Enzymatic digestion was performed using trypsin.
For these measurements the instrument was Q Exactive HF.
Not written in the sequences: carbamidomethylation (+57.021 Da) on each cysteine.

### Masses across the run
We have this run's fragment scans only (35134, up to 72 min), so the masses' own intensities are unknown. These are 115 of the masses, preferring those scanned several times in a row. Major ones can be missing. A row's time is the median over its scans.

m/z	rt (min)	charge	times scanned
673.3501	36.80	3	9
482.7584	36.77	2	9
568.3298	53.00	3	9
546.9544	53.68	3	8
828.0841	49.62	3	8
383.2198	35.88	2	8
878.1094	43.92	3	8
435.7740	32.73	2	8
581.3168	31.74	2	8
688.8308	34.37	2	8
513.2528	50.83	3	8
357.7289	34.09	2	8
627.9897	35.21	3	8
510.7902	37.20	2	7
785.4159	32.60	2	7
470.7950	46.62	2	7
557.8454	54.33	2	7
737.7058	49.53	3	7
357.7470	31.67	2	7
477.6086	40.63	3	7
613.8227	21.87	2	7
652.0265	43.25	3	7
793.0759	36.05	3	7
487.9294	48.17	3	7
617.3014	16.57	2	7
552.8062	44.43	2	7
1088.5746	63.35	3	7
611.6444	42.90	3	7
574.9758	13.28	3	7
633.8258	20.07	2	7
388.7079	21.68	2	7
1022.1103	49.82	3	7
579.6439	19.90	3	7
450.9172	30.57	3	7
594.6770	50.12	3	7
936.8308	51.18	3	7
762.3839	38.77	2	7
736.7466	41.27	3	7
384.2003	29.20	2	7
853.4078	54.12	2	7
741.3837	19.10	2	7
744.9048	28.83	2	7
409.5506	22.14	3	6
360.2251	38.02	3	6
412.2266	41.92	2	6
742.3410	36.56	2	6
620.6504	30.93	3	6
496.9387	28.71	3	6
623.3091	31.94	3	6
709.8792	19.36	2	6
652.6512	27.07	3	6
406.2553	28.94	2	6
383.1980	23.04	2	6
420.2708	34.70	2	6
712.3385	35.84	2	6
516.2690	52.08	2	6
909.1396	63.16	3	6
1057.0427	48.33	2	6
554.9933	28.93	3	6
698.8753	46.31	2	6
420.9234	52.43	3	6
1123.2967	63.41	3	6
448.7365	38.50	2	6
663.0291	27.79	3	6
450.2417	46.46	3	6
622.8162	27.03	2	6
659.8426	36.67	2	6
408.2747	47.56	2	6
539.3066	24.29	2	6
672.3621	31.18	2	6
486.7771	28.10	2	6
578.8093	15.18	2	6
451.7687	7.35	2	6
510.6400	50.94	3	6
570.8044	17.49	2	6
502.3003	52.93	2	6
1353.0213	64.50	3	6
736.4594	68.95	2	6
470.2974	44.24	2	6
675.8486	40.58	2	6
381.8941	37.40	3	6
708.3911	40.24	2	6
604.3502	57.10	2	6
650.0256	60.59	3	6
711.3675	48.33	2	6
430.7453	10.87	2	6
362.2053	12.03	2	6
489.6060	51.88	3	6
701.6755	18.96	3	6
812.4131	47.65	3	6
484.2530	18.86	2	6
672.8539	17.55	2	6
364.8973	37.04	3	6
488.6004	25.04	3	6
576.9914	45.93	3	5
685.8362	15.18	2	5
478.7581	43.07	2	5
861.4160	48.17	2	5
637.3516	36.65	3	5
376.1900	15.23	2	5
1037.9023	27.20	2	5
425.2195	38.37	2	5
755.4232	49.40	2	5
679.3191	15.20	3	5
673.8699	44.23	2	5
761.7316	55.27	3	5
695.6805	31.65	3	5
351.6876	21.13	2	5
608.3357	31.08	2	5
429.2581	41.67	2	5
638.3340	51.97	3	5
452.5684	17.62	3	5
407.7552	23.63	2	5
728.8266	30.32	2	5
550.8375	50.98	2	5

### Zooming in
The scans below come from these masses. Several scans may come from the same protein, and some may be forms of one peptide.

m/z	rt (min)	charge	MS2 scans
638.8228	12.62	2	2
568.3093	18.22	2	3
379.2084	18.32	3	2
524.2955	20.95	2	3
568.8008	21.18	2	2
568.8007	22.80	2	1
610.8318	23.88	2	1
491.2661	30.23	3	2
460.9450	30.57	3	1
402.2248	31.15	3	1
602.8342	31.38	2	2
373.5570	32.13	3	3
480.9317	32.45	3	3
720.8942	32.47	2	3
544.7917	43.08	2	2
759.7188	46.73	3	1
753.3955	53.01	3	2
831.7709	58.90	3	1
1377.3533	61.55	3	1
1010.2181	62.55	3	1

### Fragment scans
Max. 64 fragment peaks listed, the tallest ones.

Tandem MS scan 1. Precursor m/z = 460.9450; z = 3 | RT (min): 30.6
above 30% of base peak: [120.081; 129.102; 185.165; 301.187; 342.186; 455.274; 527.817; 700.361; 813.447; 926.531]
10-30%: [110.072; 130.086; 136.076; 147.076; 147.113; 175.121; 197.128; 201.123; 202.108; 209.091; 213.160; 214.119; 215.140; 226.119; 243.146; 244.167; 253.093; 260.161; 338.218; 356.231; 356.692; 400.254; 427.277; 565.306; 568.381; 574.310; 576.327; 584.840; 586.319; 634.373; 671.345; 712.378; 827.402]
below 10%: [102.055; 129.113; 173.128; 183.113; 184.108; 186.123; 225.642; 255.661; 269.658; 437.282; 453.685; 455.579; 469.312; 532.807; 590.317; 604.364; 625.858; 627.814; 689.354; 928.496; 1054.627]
Labelled peaks:
| m/z | ion |
|---|---|
| 102.055 | imm(E) |
| 129.102 | y1-18 |
| 130.086 | y1-17 |
| 147.113 | y1 |
| 185.165 | a2 |
| 186.123 | int. VN-28 |
| 213.160 | b2 |
| 214.119 | int. VN |
| 243.146 | int. NK |
| 244.167 | y2 |
| 301.187 | y3 |
| 356.231 | int. NKL |
| 400.254 | y4 |
| 455.274 | prec-17^3 |
| 469.312 | int. NKLL |
| 527.817 | y10^2 |
| 568.381 | b5 |
| 576.327 | y11-17^2 |
| 584.840 | y11^2 |
| 586.319 | y6 |
| 625.858 | y12-17^2 |
| 634.373 | y12^2 |
| 700.361 | y7 |
| 813.447 | y8 |
| 926.531 | y9 |
| 1054.627 | y10 |
Hits:
1. IVNKLLNGEVGPK 99%

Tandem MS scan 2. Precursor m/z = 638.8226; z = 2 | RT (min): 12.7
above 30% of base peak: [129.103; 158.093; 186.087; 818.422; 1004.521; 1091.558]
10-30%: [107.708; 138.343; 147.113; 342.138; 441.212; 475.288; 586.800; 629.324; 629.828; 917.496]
Labelled peaks: -
Hits: no reliable match

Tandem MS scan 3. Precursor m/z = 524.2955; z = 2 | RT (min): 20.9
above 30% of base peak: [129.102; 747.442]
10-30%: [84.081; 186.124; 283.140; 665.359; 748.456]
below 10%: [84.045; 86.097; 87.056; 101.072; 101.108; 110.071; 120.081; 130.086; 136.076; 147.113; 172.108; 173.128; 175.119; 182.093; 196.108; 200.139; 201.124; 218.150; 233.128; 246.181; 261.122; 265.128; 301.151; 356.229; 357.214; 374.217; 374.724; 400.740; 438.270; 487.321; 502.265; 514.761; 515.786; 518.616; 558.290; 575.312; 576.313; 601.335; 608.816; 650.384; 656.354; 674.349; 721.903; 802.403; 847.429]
Labelled peaks:
| m/z | ion |
|---|---|
| 84.045 | imm(Q-17) |
| 84.081 | imm(K-17) |
| 86.097 | imm(L/I) |
| 101.072 | imm(Q) |
| 101.108 | imm(K) |
| 129.102 | y1-18 |
| 130.086 | y1-17 |
| 136.076 | imm(Y) |
| 147.113 | y1 |
| 246.181 | y2 |
| 283.140 | b3-18 |
| 301.151 | b3 |
| 356.229 | y3-18 |
| 357.214 | y3-17 |
| 374.217 | y6^2 |
| 438.270 | y7^2 |
| 487.321 | y4 |
| 502.265 | int. PYIQ |
| 515.786 | prec-17^2 |
| 601.335 | int. PYIQV |
| 650.384 | y5 |
| 674.349 | b6 |
| 747.442 | y6 |
| 802.403 | b7 |
Hits:
1. DGKPYIQVK 99%

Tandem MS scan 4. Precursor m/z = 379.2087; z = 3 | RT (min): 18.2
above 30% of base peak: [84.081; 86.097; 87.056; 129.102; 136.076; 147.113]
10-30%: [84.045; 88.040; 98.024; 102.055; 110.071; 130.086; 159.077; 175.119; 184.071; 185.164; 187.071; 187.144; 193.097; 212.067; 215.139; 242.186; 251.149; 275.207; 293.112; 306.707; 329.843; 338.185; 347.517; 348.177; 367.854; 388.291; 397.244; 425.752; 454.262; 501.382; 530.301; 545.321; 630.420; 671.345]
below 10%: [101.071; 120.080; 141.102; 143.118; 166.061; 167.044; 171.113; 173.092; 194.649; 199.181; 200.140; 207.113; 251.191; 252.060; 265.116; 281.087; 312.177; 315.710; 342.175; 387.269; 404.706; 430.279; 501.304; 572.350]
Labelled peaks:
| m/z | ion |
|---|---|
| 84.045 | imm(E-18) |
| 84.081 | imm(K-17) |
| 86.097 | imm(L/I) |
| 87.056 | a1 |
| 102.055 | imm(E) |
| 129.102 | y1-18 |
| 130.086 | y1-17 |
| 136.076 | imm(Y) |
| 147.113 | y1 |
| 194.649 | y3^2 |
| 212.067 | b2-17 |
| 242.186 | int. IK |
| 251.191 | y4^2 |
| 265.116 | int. YE-28 |
| 275.207 | y2 |
| 293.112 | int. YE |
| 306.707 | y5-18^2 |
| 315.710 | y5^2 |
| 388.291 | y3 |
| 397.244 | y6^2 |
| 425.752 | y7^2 |
| 454.262 | y8^2 |
| 630.420 | y5 |
Hits:
1. NNGGYEIIKK 99%

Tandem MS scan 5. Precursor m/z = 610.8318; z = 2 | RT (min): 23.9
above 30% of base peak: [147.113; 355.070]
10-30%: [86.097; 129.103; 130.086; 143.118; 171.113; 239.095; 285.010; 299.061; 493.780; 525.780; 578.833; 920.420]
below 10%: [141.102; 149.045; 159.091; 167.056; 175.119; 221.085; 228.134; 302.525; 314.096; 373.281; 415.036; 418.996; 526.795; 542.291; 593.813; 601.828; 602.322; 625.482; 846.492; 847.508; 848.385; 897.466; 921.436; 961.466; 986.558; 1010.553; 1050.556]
Labelled peaks:
| m/z | ion |
|---|---|
| 86.097 | imm(L/I) |
| 129.103 | y1-18 |
| 130.086 | y1-17 |
| 143.118 | a2 |
| 147.113 | y1 |
| 171.113 | b2 |
| 228.134 | b3 |
| 373.281 | y3 |
| 493.780 | y9-64^2 |
| 525.780 | y9^2 |
| 578.833 | prec-64^2 |
| 601.828 | prec-18^2 |
| 602.322 | prec-17^2 |
| 846.492 | y7 |
| 848.385 | b8 |
| 897.466 | b9-64 |
| 961.466 | b9 |
| 986.558 | y9-64 |
| 1010.553 | b10-64 |
| 1050.556 | y9 |
Hits:
1. GIGM[Oxidation]TKEDLIK 99%

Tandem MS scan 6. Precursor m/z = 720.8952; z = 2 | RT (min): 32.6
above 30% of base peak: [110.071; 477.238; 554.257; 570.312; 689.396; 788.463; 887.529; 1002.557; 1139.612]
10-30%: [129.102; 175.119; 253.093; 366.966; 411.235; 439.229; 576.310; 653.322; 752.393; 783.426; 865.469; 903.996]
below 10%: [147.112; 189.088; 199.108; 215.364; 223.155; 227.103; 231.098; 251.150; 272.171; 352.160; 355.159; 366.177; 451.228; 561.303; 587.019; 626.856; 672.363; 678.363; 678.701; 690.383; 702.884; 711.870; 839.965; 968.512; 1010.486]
Labelled peaks: -
Hits: unknown

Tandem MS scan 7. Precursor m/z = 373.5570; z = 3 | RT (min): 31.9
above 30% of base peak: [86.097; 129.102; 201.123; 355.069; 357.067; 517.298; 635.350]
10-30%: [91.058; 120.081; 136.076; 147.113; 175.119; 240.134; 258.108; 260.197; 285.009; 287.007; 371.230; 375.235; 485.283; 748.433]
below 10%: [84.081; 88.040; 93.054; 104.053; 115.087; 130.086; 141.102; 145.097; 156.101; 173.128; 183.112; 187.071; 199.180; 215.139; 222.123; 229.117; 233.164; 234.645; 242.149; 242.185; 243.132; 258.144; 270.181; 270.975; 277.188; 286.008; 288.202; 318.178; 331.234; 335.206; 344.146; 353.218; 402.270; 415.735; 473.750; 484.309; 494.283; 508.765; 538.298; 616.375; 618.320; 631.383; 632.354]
Labelled peaks: -
Hits: no peptide assigned

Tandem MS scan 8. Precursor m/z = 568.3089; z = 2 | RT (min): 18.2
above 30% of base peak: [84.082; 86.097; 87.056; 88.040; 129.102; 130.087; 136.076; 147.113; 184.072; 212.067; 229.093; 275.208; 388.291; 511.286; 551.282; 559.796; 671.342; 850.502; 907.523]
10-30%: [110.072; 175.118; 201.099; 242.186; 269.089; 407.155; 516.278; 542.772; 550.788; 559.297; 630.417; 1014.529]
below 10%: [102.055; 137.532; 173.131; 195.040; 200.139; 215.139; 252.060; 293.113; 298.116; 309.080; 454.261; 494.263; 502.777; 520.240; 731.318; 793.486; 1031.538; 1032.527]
The same neutral mass as scan 4, at another charge and at about the same time. Shared peaks include scan 4's y1, y2, y3, y5 and y8^2.
Labelled peaks:
| m/z | ion |
|---|---|
| 84.082 | imm(K-17) |
| 86.097 | imm(L/I) |
| 87.056 | a1 |
| 102.055 | imm(E) |
| 129.102 | y1-18 |
| 130.087 | y1-17 |
| 136.076 | imm(Y) |
| 147.113 | y1 |
| 201.099 | a2 |
| 212.067 | b2-17 |
| 229.093 | b2 |
| 242.186 | int. IK |
| 269.089 | b3-17 |
| 275.208 | y2 |
| 293.113 | int. YE |
| 388.291 | y3 |
| 407.155 | int. GGYE |
| 454.261 | y8^2 |
| 502.777 | y9-17^2 |
| 511.286 | y9^2 |
| 559.796 | prec-17^2 |
| 630.417 | y5 |
| 793.486 | y6 |
| 850.502 | y7 |
| 907.523 | y8 |
Hits:
1. NNGGYEIIKK 99%

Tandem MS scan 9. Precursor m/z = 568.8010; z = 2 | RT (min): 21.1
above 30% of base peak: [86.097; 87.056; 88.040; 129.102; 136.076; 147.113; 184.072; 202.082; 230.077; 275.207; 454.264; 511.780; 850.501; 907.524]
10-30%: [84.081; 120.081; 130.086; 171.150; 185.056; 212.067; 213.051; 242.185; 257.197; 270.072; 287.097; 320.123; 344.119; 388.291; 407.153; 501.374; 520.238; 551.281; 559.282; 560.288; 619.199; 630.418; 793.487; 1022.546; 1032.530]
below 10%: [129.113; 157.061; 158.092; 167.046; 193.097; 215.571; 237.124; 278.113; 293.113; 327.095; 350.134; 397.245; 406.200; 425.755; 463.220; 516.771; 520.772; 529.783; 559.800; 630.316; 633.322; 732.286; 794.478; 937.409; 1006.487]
Compared with scan 4, this peptide measures about 0.98 Da heavier. Recurring here: that scan's y1, y2, y3, y5, y6^2, y7^2 and y8^2.
Labelled peaks:
| m/z | ion |
|---|---|
| 84.081 | imm(K-17) |
| 86.097 | imm(L/I) |
| 87.056 | a1 |
| 129.102 | y1-18 |
| 130.086 | y1-17 |
| 136.076 | imm(Y) |
| 147.113 | y1 |
| 202.082 | a2 |
| 212.067 | b2-18 |
| 213.051 | b2-17 |
| 230.077 | b2 |
| 242.185 | int. IK |
| 257.197 | y2-18 |
| 270.072 | b3-17 |
| 275.207 | y2 |
| 278.113 | int. GGY |
| 287.097 | b3 |
| 293.113 | int. YE |
| 327.095 | b4-17 |
| 344.119 | b4 |
| 350.134 | int. GYE |
| 388.291 | y3 |
| 397.245 | y6^2 |
| 406.200 | int. YEI |
| 407.153 | int. GGYE |
| 425.755 | y7^2 |
| 454.264 | y8^2 |
| 463.220 | int. GYEI |
| 501.374 | y4 |
| 511.780 | y9^2 |
| 559.800 | prec-18^2 |
| 560.288 | prec-17^2 |
| 619.199 | b6-17 |
| 630.418 | y5 |
| 732.286 | b7-17 |
| 793.487 | y6 |
| 850.501 | y7 |
| 907.524 | y8 |
| 1022.546 | y9 |
Hits:
1. NN[Deamidated]GGYEIIKK 99%

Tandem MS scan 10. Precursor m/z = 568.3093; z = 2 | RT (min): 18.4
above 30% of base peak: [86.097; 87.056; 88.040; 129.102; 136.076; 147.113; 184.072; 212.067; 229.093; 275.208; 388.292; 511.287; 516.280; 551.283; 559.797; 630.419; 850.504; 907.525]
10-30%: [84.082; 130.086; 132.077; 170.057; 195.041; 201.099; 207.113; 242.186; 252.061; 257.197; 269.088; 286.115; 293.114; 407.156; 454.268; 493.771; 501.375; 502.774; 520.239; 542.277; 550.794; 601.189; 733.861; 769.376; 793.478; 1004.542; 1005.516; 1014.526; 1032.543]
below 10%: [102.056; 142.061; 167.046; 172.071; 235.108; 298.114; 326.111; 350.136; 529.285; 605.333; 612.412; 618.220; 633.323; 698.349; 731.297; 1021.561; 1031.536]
Same neutral mass as scan 4, at another charge and at about the same time. Shared peaks include scan 4's y1, y2, y3, y5 and y8^2.
Labelled peaks:
| m/z | ion |
|---|---|
| 84.082 | imm(K-17) |
| 86.097 | imm(L/I) |
| 87.056 | a1 |
| 102.056 | imm(E) |
| 129.102 | y1-18 |
| 130.086 | y1-17 |
| 136.076 | imm(Y) |
| 147.113 | y1 |
| 172.071 | int. NG |
| 201.099 | a2 |
| 212.067 | b2-17 |
| 229.093 | b2 |
| 242.186 | int. IK |
| 257.197 | y2-18 |
| 269.088 | b3-17 |
| 275.208 | y2 |
| 286.115 | b3 |
| 293.114 | int. YE |
| 326.111 | b4-17 |
| 350.136 | int. GYE |
| 388.292 | y3 |
| 407.156 | int. GGYE |
| 454.268 | y8^2 |
| 501.375 | y4 |
| 502.774 | y9-17^2 |
| 511.287 | y9^2 |
| 559.797 | prec-17^2 |
| 612.412 | y5-18 |
| 618.220 | b6-17 |
| 630.419 | y5 |
| 731.297 | b7-17 |
| 793.478 | y6 |
| 850.504 | y7 |
| 907.525 | y8 |
| 1004.542 | y9-17 |
| 1021.561 | y9 |
Hits:
1. NNGGYEIIKK 99%

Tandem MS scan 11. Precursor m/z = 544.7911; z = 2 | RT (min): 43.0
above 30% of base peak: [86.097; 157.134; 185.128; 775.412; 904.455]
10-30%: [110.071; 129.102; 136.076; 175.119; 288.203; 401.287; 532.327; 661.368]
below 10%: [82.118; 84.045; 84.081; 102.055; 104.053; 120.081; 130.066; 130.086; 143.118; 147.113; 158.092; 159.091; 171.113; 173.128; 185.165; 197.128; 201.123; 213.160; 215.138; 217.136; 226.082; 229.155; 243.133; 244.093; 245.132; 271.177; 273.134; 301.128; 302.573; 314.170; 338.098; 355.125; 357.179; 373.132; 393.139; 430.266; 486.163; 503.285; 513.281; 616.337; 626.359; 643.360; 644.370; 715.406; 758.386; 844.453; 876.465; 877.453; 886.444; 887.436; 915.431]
Labelled peaks:
| m/z | ion |
|---|---|
| 84.045 | imm(E-18) |
| 86.097 | imm(L/I) |
| 102.055 | imm(E) |
| 104.053 | imm(M) |
| 157.134 | a2 |
| 158.092 | y1-17 |
| 175.119 | y1 |
| 185.128 | b2 |
| 215.138 | int. LE-28 |
| 217.136 | int. ML-28 |
| 226.082 | int. EN-18 |
| 243.133 | int. LE |
| 244.093 | int. EN |
| 245.132 | int. ML |
| 271.177 | y2-17 |
| 288.203 | y2 |
| 314.170 | b3 |
| 355.125 | int. ENE-18 |
| 357.179 | int. LEN |
| 373.132 | int. ENE |
| 401.287 | y3 |
| 532.327 | y4 |
| 643.360 | y5-18 |
| 661.368 | y5 |
| 758.386 | y6-17 |
| 775.412 | y6 |
| 886.444 | y7-18 |
| 887.436 | y7-17 |
| 904.455 | y7 |
Hits:
1. ALENEMLLR 99%

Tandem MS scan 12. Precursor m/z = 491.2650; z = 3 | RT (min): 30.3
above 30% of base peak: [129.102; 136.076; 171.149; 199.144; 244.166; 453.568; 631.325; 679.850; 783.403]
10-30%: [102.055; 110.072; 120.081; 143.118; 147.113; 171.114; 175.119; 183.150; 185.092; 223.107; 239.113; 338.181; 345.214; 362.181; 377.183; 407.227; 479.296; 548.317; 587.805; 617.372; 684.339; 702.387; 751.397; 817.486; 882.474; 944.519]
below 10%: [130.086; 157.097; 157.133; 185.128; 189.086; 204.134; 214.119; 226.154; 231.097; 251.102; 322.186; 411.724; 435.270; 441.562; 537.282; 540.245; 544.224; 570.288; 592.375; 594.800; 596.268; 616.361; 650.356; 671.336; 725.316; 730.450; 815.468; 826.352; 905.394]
Labelled peaks:
| m/z | ion |
|---|---|
| 102.055 | imm(E) |
| 129.102 | y1-18 |
| 130.086 | y1-17 |
| 147.113 | y1 |
| 183.150 | a2 |
| 453.568 | y12^3 |
| 587.805 | y10^2 |
| 631.325 | y11^2 |
| 671.336 | y12-17^2 |
| 679.850 | y12^2 |
| 702.387 | y6 |
| 815.468 | y7 |
| 944.519 | y8 |
Hits:
1. IPSSE[Methyl]EIADRVNK 70%
2. IPSSEE[Methyl]IADRVNK 5%
3. another sequence or form 25%

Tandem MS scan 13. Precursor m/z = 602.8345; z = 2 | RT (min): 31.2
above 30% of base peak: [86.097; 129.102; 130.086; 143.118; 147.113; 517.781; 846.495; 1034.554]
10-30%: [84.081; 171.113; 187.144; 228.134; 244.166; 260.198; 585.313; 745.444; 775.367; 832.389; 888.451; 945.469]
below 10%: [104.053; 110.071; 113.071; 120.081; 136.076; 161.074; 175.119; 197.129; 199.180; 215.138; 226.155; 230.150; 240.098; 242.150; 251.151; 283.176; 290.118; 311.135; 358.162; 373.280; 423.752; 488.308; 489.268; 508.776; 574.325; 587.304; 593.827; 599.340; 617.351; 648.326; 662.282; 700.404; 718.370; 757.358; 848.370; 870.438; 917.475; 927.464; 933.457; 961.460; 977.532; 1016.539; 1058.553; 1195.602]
Compared with scan 5, this peptide measures about 15.99 Da lighter. Shared peaks include scan 5's b2, b3, y1, y3 and y7. Moved by the same mass, divided by the ion's charge: scan 5's b8 to 832.389, b9 to 945.469, y9 to 1034.554, y9^2 to 517.781.
Labelled peaks:
| m/z | ion |
|---|---|
| 84.081 | imm(K-17) |
| 86.097 | imm(L/I) |
| 104.053 | imm(M) |
| 129.102 | y1-18 |
| 130.086 | y1-17 |
| 143.118 | a2 |
| 147.113 | y1 |
| 171.113 | b2 |
| 228.134 | b3 |
| 230.150 | int. TK |
| 260.198 | y2 |
| 290.118 | int. GMT |
| 358.162 | int. EDL |
| 373.280 | y3 |
| 423.752 | y7^2 |
| 488.308 | y4 |
| 489.268 | y8^2 |
| 508.776 | y9-18^2 |
| 517.781 | y9^2 |
| 574.325 | y10^2 |
| 593.827 | prec-18^2 |
| 599.340 | y5-18 |
| 617.351 | y5 |
| 745.444 | y6 |
| 832.389 | b8 |
| 846.495 | y7 |
| 917.475 | a9 |
| 927.464 | b9-18 |
| 945.469 | b9 |
| 977.532 | y8 |
| 1016.539 | y9-18 |
| 1034.554 | y9 |
| 1058.553 | b10 |
Hits:
1. GIGMTKEDLIK 99%

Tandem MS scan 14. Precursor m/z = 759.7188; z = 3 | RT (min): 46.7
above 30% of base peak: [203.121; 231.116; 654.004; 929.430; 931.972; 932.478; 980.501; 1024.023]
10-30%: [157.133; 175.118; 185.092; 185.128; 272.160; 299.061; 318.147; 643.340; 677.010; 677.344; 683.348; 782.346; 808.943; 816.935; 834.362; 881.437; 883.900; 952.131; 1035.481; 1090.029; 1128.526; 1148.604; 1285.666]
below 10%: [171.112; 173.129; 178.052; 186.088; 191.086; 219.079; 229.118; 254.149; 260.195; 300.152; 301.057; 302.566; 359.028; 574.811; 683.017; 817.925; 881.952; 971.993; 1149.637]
Labelled peaks:
| m/z | ion |
|---|---|
| 171.112 | int. GL |
| 185.092 | int. SP |
| 191.086 | int. MS-28 |
| 203.121 | a2 |
| 219.079 | int. MS |
| 229.118 | int. LD |
| 231.116 | b2 |
| 254.149 | int. ASL-18 |
| 260.195 | y2 |
| 272.160 | int. ASL |
| 318.147 | b3 |
| 574.811 | y11^2 |
| 643.340 | y12^2 |
| 654.004 | y18^3 |
| 683.017 | y19^3 |
| 683.348 | y19^3+i |
| 816.935 | y15^2 |
| 931.972 | y17^2 |
| 932.478 | y17^2+i |
| 971.993 | y18-17^2 |
| 980.501 | y18^2 |
| 1024.023 | y19^2 |
| 1148.604 | y11 |
| 1285.666 | y12 |
Hits:
1. VMSPTESFIHGLDEKTSASLK 90%

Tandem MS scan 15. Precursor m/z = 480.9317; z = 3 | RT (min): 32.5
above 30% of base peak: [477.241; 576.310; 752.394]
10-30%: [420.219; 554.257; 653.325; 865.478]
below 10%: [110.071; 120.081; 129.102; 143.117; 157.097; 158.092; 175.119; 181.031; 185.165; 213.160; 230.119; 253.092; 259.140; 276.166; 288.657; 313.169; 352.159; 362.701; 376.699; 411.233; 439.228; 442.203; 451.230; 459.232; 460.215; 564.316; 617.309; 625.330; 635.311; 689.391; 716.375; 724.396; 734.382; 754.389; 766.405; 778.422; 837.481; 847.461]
Labelled peaks: -
Hits: not identified

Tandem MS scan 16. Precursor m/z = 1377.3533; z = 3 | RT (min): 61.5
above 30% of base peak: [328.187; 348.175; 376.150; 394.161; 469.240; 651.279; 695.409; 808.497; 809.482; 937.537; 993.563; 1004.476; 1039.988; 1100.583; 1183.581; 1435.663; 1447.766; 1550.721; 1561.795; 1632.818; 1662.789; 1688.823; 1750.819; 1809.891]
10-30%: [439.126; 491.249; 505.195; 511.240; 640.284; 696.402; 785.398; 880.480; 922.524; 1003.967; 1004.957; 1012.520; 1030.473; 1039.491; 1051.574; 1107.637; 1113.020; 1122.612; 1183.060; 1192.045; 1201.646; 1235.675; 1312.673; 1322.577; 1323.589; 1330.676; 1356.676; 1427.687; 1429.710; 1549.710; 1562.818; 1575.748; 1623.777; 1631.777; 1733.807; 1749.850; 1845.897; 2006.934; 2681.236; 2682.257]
Labelled peaks:
| m/z | ion |
|---|---|
| 328.187 | b3 |
| 348.175 | y3 |
| 376.150 | int. EYT-18 |
| 394.161 | int. EYT |
| 439.126 | int. DYC |
| 469.240 | int. PDAGK |
| 491.249 | b4 |
| 511.240 | y4 |
| 640.284 | y5 |
| 651.279 | b5 |
| 1003.967 | b18^2 |
| 1004.476 | b18^2+i |
| 1030.473 | b19-18^2 |
| 1039.491 | b19^2 |
| 1039.988 | b19^2+i |
| 1107.637 | y9 |
| 1113.020 | b20^2 |
| 1183.060 | b22-18^2 |
| 1192.045 | b22^2 |
| 1235.675 | y11 |
| 1322.577 | b12 |
| 1323.589 | b12+i |
| 1435.663 | b13 |
| 1447.766 | y13 |
| 1549.710 | b14 |
| 1550.721 | b14+i |
| 1561.795 | y14 |
| 1631.777 | b31^2 |
| 1632.818 | y15 |
| 1662.789 | b15 |
| 1749.850 | b16 |
| 2006.934 | b18 |
| 2681.236 | b25 |
| 2682.257 | b25+i |
Hits:
1. IVDYCPAGCKGTINLSQEAFSAIANPDAGKILIEYTEV with an M+2 precursor 70%
2. IVDYCPAGCKGTINLSQEAFSAIAN[Deamidated]PDAGKILIEYTEV with an M+1 precursor 25%

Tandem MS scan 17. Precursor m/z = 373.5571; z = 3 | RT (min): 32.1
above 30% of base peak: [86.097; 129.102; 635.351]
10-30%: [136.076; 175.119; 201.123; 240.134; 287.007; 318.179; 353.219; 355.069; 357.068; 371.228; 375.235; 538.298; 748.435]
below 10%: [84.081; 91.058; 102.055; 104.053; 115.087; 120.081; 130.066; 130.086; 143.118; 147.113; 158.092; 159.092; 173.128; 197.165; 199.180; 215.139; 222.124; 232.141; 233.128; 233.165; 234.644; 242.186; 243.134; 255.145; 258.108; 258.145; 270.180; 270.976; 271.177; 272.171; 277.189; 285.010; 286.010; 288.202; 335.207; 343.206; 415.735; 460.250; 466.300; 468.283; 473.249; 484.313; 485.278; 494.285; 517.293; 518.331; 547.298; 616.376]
Labelled peaks: -
Hits: no confident match

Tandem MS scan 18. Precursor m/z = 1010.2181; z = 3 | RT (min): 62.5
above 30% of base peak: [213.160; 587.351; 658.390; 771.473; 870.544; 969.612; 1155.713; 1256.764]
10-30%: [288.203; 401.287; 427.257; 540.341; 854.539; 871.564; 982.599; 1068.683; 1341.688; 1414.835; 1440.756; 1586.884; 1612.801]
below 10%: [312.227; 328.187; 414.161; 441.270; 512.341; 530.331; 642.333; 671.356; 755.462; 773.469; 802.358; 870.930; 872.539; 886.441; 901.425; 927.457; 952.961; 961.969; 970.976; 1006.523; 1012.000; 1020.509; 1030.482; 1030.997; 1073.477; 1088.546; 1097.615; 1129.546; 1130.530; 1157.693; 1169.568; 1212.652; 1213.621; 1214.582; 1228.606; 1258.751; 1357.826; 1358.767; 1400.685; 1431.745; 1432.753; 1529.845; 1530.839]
Labelled peaks:
| m/z | ion |
|---|---|
| 213.160 | b2 |
| 288.203 | y2 |
| 312.227 | b3 |
| 328.187 | int. LVD |
| 401.287 | y3 |
| 427.257 | b4 |
| 441.270 | int. LVDI |
| 530.331 | y4 |
| 540.341 | b5 |
| 587.351 | y5 |
| 658.390 | y6 |
| 671.356 | b12^2 |
| 755.462 | b7 |
| 771.473 | y7 |
| 854.539 | b8 |
| 870.544 | y8 |
| 927.457 | b18-18^2 |
| 969.612 | y9 |
| 970.976 | b19-18^2 |
| 982.599 | b9 |
| 1020.509 | b20-18^2 |
| 1068.683 | y10 |
| 1097.615 | b10 |
| 1155.713 | y11 |
| 1212.652 | b11 |
| 1256.764 | y12 |
| 1341.688 | b12 |
| 1357.826 | y13 |
| 1414.835 | y14 |
| 1440.756 | b13 |
| 1529.845 | y15 |
| 1530.839 | y15+i |
| 1586.884 | y16 |
| 1612.801 | b15 |
Hits:
1. VLVDISKVQDDEVGDGTTSVVVLAGELLR with an M+2 precursor 99%

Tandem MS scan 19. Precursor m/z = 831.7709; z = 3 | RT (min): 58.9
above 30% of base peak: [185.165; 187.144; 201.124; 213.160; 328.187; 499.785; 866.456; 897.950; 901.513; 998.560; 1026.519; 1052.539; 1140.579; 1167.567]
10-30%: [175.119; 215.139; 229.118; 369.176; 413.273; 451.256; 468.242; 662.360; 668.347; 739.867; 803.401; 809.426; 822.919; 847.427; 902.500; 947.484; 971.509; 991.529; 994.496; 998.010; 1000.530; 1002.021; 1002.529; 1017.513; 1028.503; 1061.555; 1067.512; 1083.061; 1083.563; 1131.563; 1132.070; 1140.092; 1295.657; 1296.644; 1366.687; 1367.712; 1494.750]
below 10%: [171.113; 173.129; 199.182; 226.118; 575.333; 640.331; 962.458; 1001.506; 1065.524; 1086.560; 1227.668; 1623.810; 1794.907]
Labelled peaks:
| m/z | ion |
|---|---|
| 171.113 | int. IG |
| 173.129 | int. TV-28 |
| 175.119 | y1 |
| 185.165 | a2 |
| 201.124 | int. TV |
| 213.160 | b2 |
| 229.118 | int. DI |
| 328.187 | b3 |
| 575.333 | y5 |
| 662.360 | y6 |
| 803.401 | y14-17^2 |
| 809.426 | y7 |
| 847.427 | y15^2 |
| 866.456 | y8 |
| 897.950 | y16^2 |
| 947.484 | y17^2 |
| 998.010 | y18^2 |
| 998.560 | b10 |
| 1017.513 | y19-18^2 |
| 1026.519 | y19^2 |
| 1052.539 | y9 |
| 1083.061 | y20^2 |
| 1083.563 | y20^2+i |
| 1131.563 | y21-18^2 |
| 1132.070 | y21-17^2 |
| 1140.579 | y21^2 |
| 1167.567 | y10 |
| 1295.657 | y11 |
| 1366.687 | y12 |
| 1494.750 | y13 |
| 1794.907 | y16 |
Hits:
1. LVDIGTVTAQQAKDWGFSGVMLR with an M+1 precursor 99%

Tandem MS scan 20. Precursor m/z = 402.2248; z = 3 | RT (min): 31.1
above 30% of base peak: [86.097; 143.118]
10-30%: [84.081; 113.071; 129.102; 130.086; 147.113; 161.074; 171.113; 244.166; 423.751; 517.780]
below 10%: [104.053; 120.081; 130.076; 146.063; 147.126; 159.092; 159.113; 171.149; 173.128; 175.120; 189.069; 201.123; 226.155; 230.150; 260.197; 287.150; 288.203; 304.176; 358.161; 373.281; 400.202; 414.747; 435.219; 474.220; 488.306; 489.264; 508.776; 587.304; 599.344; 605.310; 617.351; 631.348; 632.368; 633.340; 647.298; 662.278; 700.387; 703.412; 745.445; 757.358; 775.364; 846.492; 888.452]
Same neutral mass as scan 13, in a different charge state and at about the same time. Recurring here: that scan's y2, y3, y4, y5, y6, y7, y7^2 and y9^2.
Labelled peaks:
| m/z | ion |
|---|---|
| 84.081 | imm(K-17) |
| 86.097 | imm(L/I) |
| 104.053 | imm(M) |
| 129.102 | y1-18 |
| 130.086 | y1-17 |
| 143.118 | a2 |
| 147.113 | y1 |
| 161.074 | int. GM-28 |
| 171.113 | b2 |
| 189.069 | int. GM |
| 230.150 | int. TK |
| 260.197 | y2 |
| 358.161 | int. EDL |
| 373.281 | y3 |
| 414.747 | y7-18^2 |
| 423.751 | y7^2 |
| 474.220 | int. TKED |
| 488.306 | y4 |
| 508.776 | y9-18^2 |
| 517.780 | y9^2 |
| 599.344 | y5-18 |
| 617.351 | y5 |
| 745.445 | y6 |
| 846.492 | y7 |
Hits:
1. GIGMTKEDLIK 99%

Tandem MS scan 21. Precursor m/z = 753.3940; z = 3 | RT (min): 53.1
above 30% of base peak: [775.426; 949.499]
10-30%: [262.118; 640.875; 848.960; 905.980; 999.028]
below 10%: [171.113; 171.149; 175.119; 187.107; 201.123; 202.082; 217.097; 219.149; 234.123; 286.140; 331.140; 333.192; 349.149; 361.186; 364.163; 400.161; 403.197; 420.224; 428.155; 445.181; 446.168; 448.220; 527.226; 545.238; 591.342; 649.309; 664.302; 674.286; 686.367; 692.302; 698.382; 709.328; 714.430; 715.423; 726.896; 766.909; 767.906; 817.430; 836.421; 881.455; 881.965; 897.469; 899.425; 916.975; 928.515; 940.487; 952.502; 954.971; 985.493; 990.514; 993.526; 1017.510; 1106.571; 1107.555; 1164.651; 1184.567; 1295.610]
Labelled peaks:
| m/z | ion |
|---|---|
| 171.113 | int. AV |
| 175.119 | y1 |
| 187.107 | int. VS |
| 202.082 | int. SN |
| 234.123 | a3 |
| 262.118 | b3 |
| 331.140 | int. SNF-18 |
| 333.192 | a4 |
| 349.149 | int. SNF |
| 361.186 | b4 |
| 420.224 | a5 |
| 448.220 | b5 |
| 545.238 | b6-17 |
| 591.342 | y11^2 |
| 640.875 | y12^2 |
| 692.302 | b7-17 |
| 698.382 | y13^2 |
| 709.328 | b7 |
| 714.430 | y7 |
| 726.896 | y14^2 |
| 766.909 | y15-17^2 |
| 775.426 | y15^2 |
| 848.960 | y16^2 |
| 897.469 | y17-17^2 |
| 905.980 | y17^2 |
| 928.515 | y9 |
| 940.487 | y18-18^2 |
| 949.499 | y18^2 |
| 990.514 | y19-17^2 |
| 999.028 | y19^2 |
| 1164.651 | y11-17 |
Hits:
1. GGFVSNFPGDVPRVDGQLAVAR 99%

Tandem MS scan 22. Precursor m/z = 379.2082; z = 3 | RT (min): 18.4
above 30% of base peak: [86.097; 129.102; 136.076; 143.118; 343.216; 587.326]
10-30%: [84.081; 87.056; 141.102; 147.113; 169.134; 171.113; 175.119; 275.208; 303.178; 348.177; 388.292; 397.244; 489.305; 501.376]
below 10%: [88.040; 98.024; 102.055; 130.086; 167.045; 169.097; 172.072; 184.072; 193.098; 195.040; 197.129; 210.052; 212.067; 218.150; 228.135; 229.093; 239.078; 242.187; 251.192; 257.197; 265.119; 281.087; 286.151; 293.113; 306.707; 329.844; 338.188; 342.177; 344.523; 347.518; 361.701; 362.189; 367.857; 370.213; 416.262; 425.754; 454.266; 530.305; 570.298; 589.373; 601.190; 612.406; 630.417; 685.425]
Same neutral mass as scan 8, in a different charge state and at about the same time. Recurring here: scan 8's b2, y1, y2, y3, y5 and y8^2.
Labelled peaks:
| m/z | ion |
|---|---|
| 84.081 | imm(K-17) |
| 86.097 | imm(L/I) |
| 87.056 | a1 |
| 102.055 | imm(E) |
| 129.102 | y1-18 |
| 130.086 | y1-17 |
| 136.076 | imm(Y) |
| 147.113 | y1 |
| 212.067 | b2-17 |
| 229.093 | b2 |
| 251.192 | y4^2 |
| 257.197 | y2-18 |
| 275.208 | y2 |
| 303.178 | y8^3 |
| 306.707 | y5-18^2 |
| 388.292 | y3 |
| 397.244 | y6^2 |
| 425.754 | y7^2 |
| 454.266 | y8^2 |
| 501.376 | y4 |
| 612.406 | y5-18 |
| 630.417 | y5 |
Hits:
1. NNGGYEIIKK 99%

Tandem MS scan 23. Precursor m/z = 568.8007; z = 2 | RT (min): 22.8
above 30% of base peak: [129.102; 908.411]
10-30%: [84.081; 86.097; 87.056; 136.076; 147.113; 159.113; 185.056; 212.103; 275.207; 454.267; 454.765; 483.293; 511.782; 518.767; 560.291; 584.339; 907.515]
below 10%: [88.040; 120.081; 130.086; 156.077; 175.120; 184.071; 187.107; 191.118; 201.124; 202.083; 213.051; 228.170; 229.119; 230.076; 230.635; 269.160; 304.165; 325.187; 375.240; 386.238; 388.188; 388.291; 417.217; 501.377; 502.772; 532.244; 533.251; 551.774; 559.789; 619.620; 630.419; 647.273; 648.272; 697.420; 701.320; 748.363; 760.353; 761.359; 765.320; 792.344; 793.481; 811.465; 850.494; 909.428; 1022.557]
Same precursor as scan 9, but 2 min later. The peaks in common include that scan's y4, y5, y6, y7, y8, y8^2, y9 and y9^2.
Labelled peaks:
| m/z | ion |
|---|---|
| 84.081 | imm(K-17) |
| 86.097 | imm(L/I) |
| 87.056 | a1 |
| 129.102 | y1-18 |
| 130.086 | y1-17 |
| 136.076 | imm(Y) |
| 147.113 | y1 |
| 202.083 | a2 |
| 213.051 | b2-17 |
| 230.076 | b2 |
| 275.207 | y2 |
| 388.291 | y3 |
| 454.267 | y8^2 |
| 501.377 | y4 |
| 502.772 | y9-18^2 |
| 511.782 | y9^2 |
| 559.789 | prec-18^2 |
| 560.291 | prec-17^2 |
| 630.419 | y5 |
| 793.481 | y6 |
| 850.494 | y7 |
| 907.515 | y8 |
| 1022.557 | y9 |
Hits:
1. NN[Deamidated]GGYEIIKK 98%

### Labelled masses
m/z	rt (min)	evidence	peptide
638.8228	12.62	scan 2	not assigned
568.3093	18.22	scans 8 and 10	NNGGYEIIKK
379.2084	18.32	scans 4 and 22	NNGGYEIIKK
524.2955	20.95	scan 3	DGKPYIQVK
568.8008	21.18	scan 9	NN[Deamidated]GGYEIIKK
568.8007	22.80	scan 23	NN[Deamidated]GGYEIIKK
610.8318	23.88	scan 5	GIGM[Oxidation]TKEDLIK
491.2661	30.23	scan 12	IPSSE[Methyl]EIADRVNK (uncertain)
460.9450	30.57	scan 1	IVNKLLNGEVGPK
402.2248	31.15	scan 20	GIGMTKEDLIK
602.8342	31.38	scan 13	GIGMTKEDLIK
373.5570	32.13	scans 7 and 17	not assigned
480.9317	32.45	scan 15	not assigned
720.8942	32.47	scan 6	not assigned
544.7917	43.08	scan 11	ALENEMLLR
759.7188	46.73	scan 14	VMSPTESFIHGLDEKTSASLK
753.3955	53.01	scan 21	GGFVSNFPGDVPRVDGQLAVAR
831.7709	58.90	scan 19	LVDIGTVTAQQAKDWGFSGVMLR with an M+1 precursor
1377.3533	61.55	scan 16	IVDYCPAGCKGTINLSQEAFSAIANPDAGKILIEYTEV with an M+2 precursor (uncertain)
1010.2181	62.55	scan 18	VLVDISKVQDDEVGDGTTSVVVLAGELLR with an M+2 precursor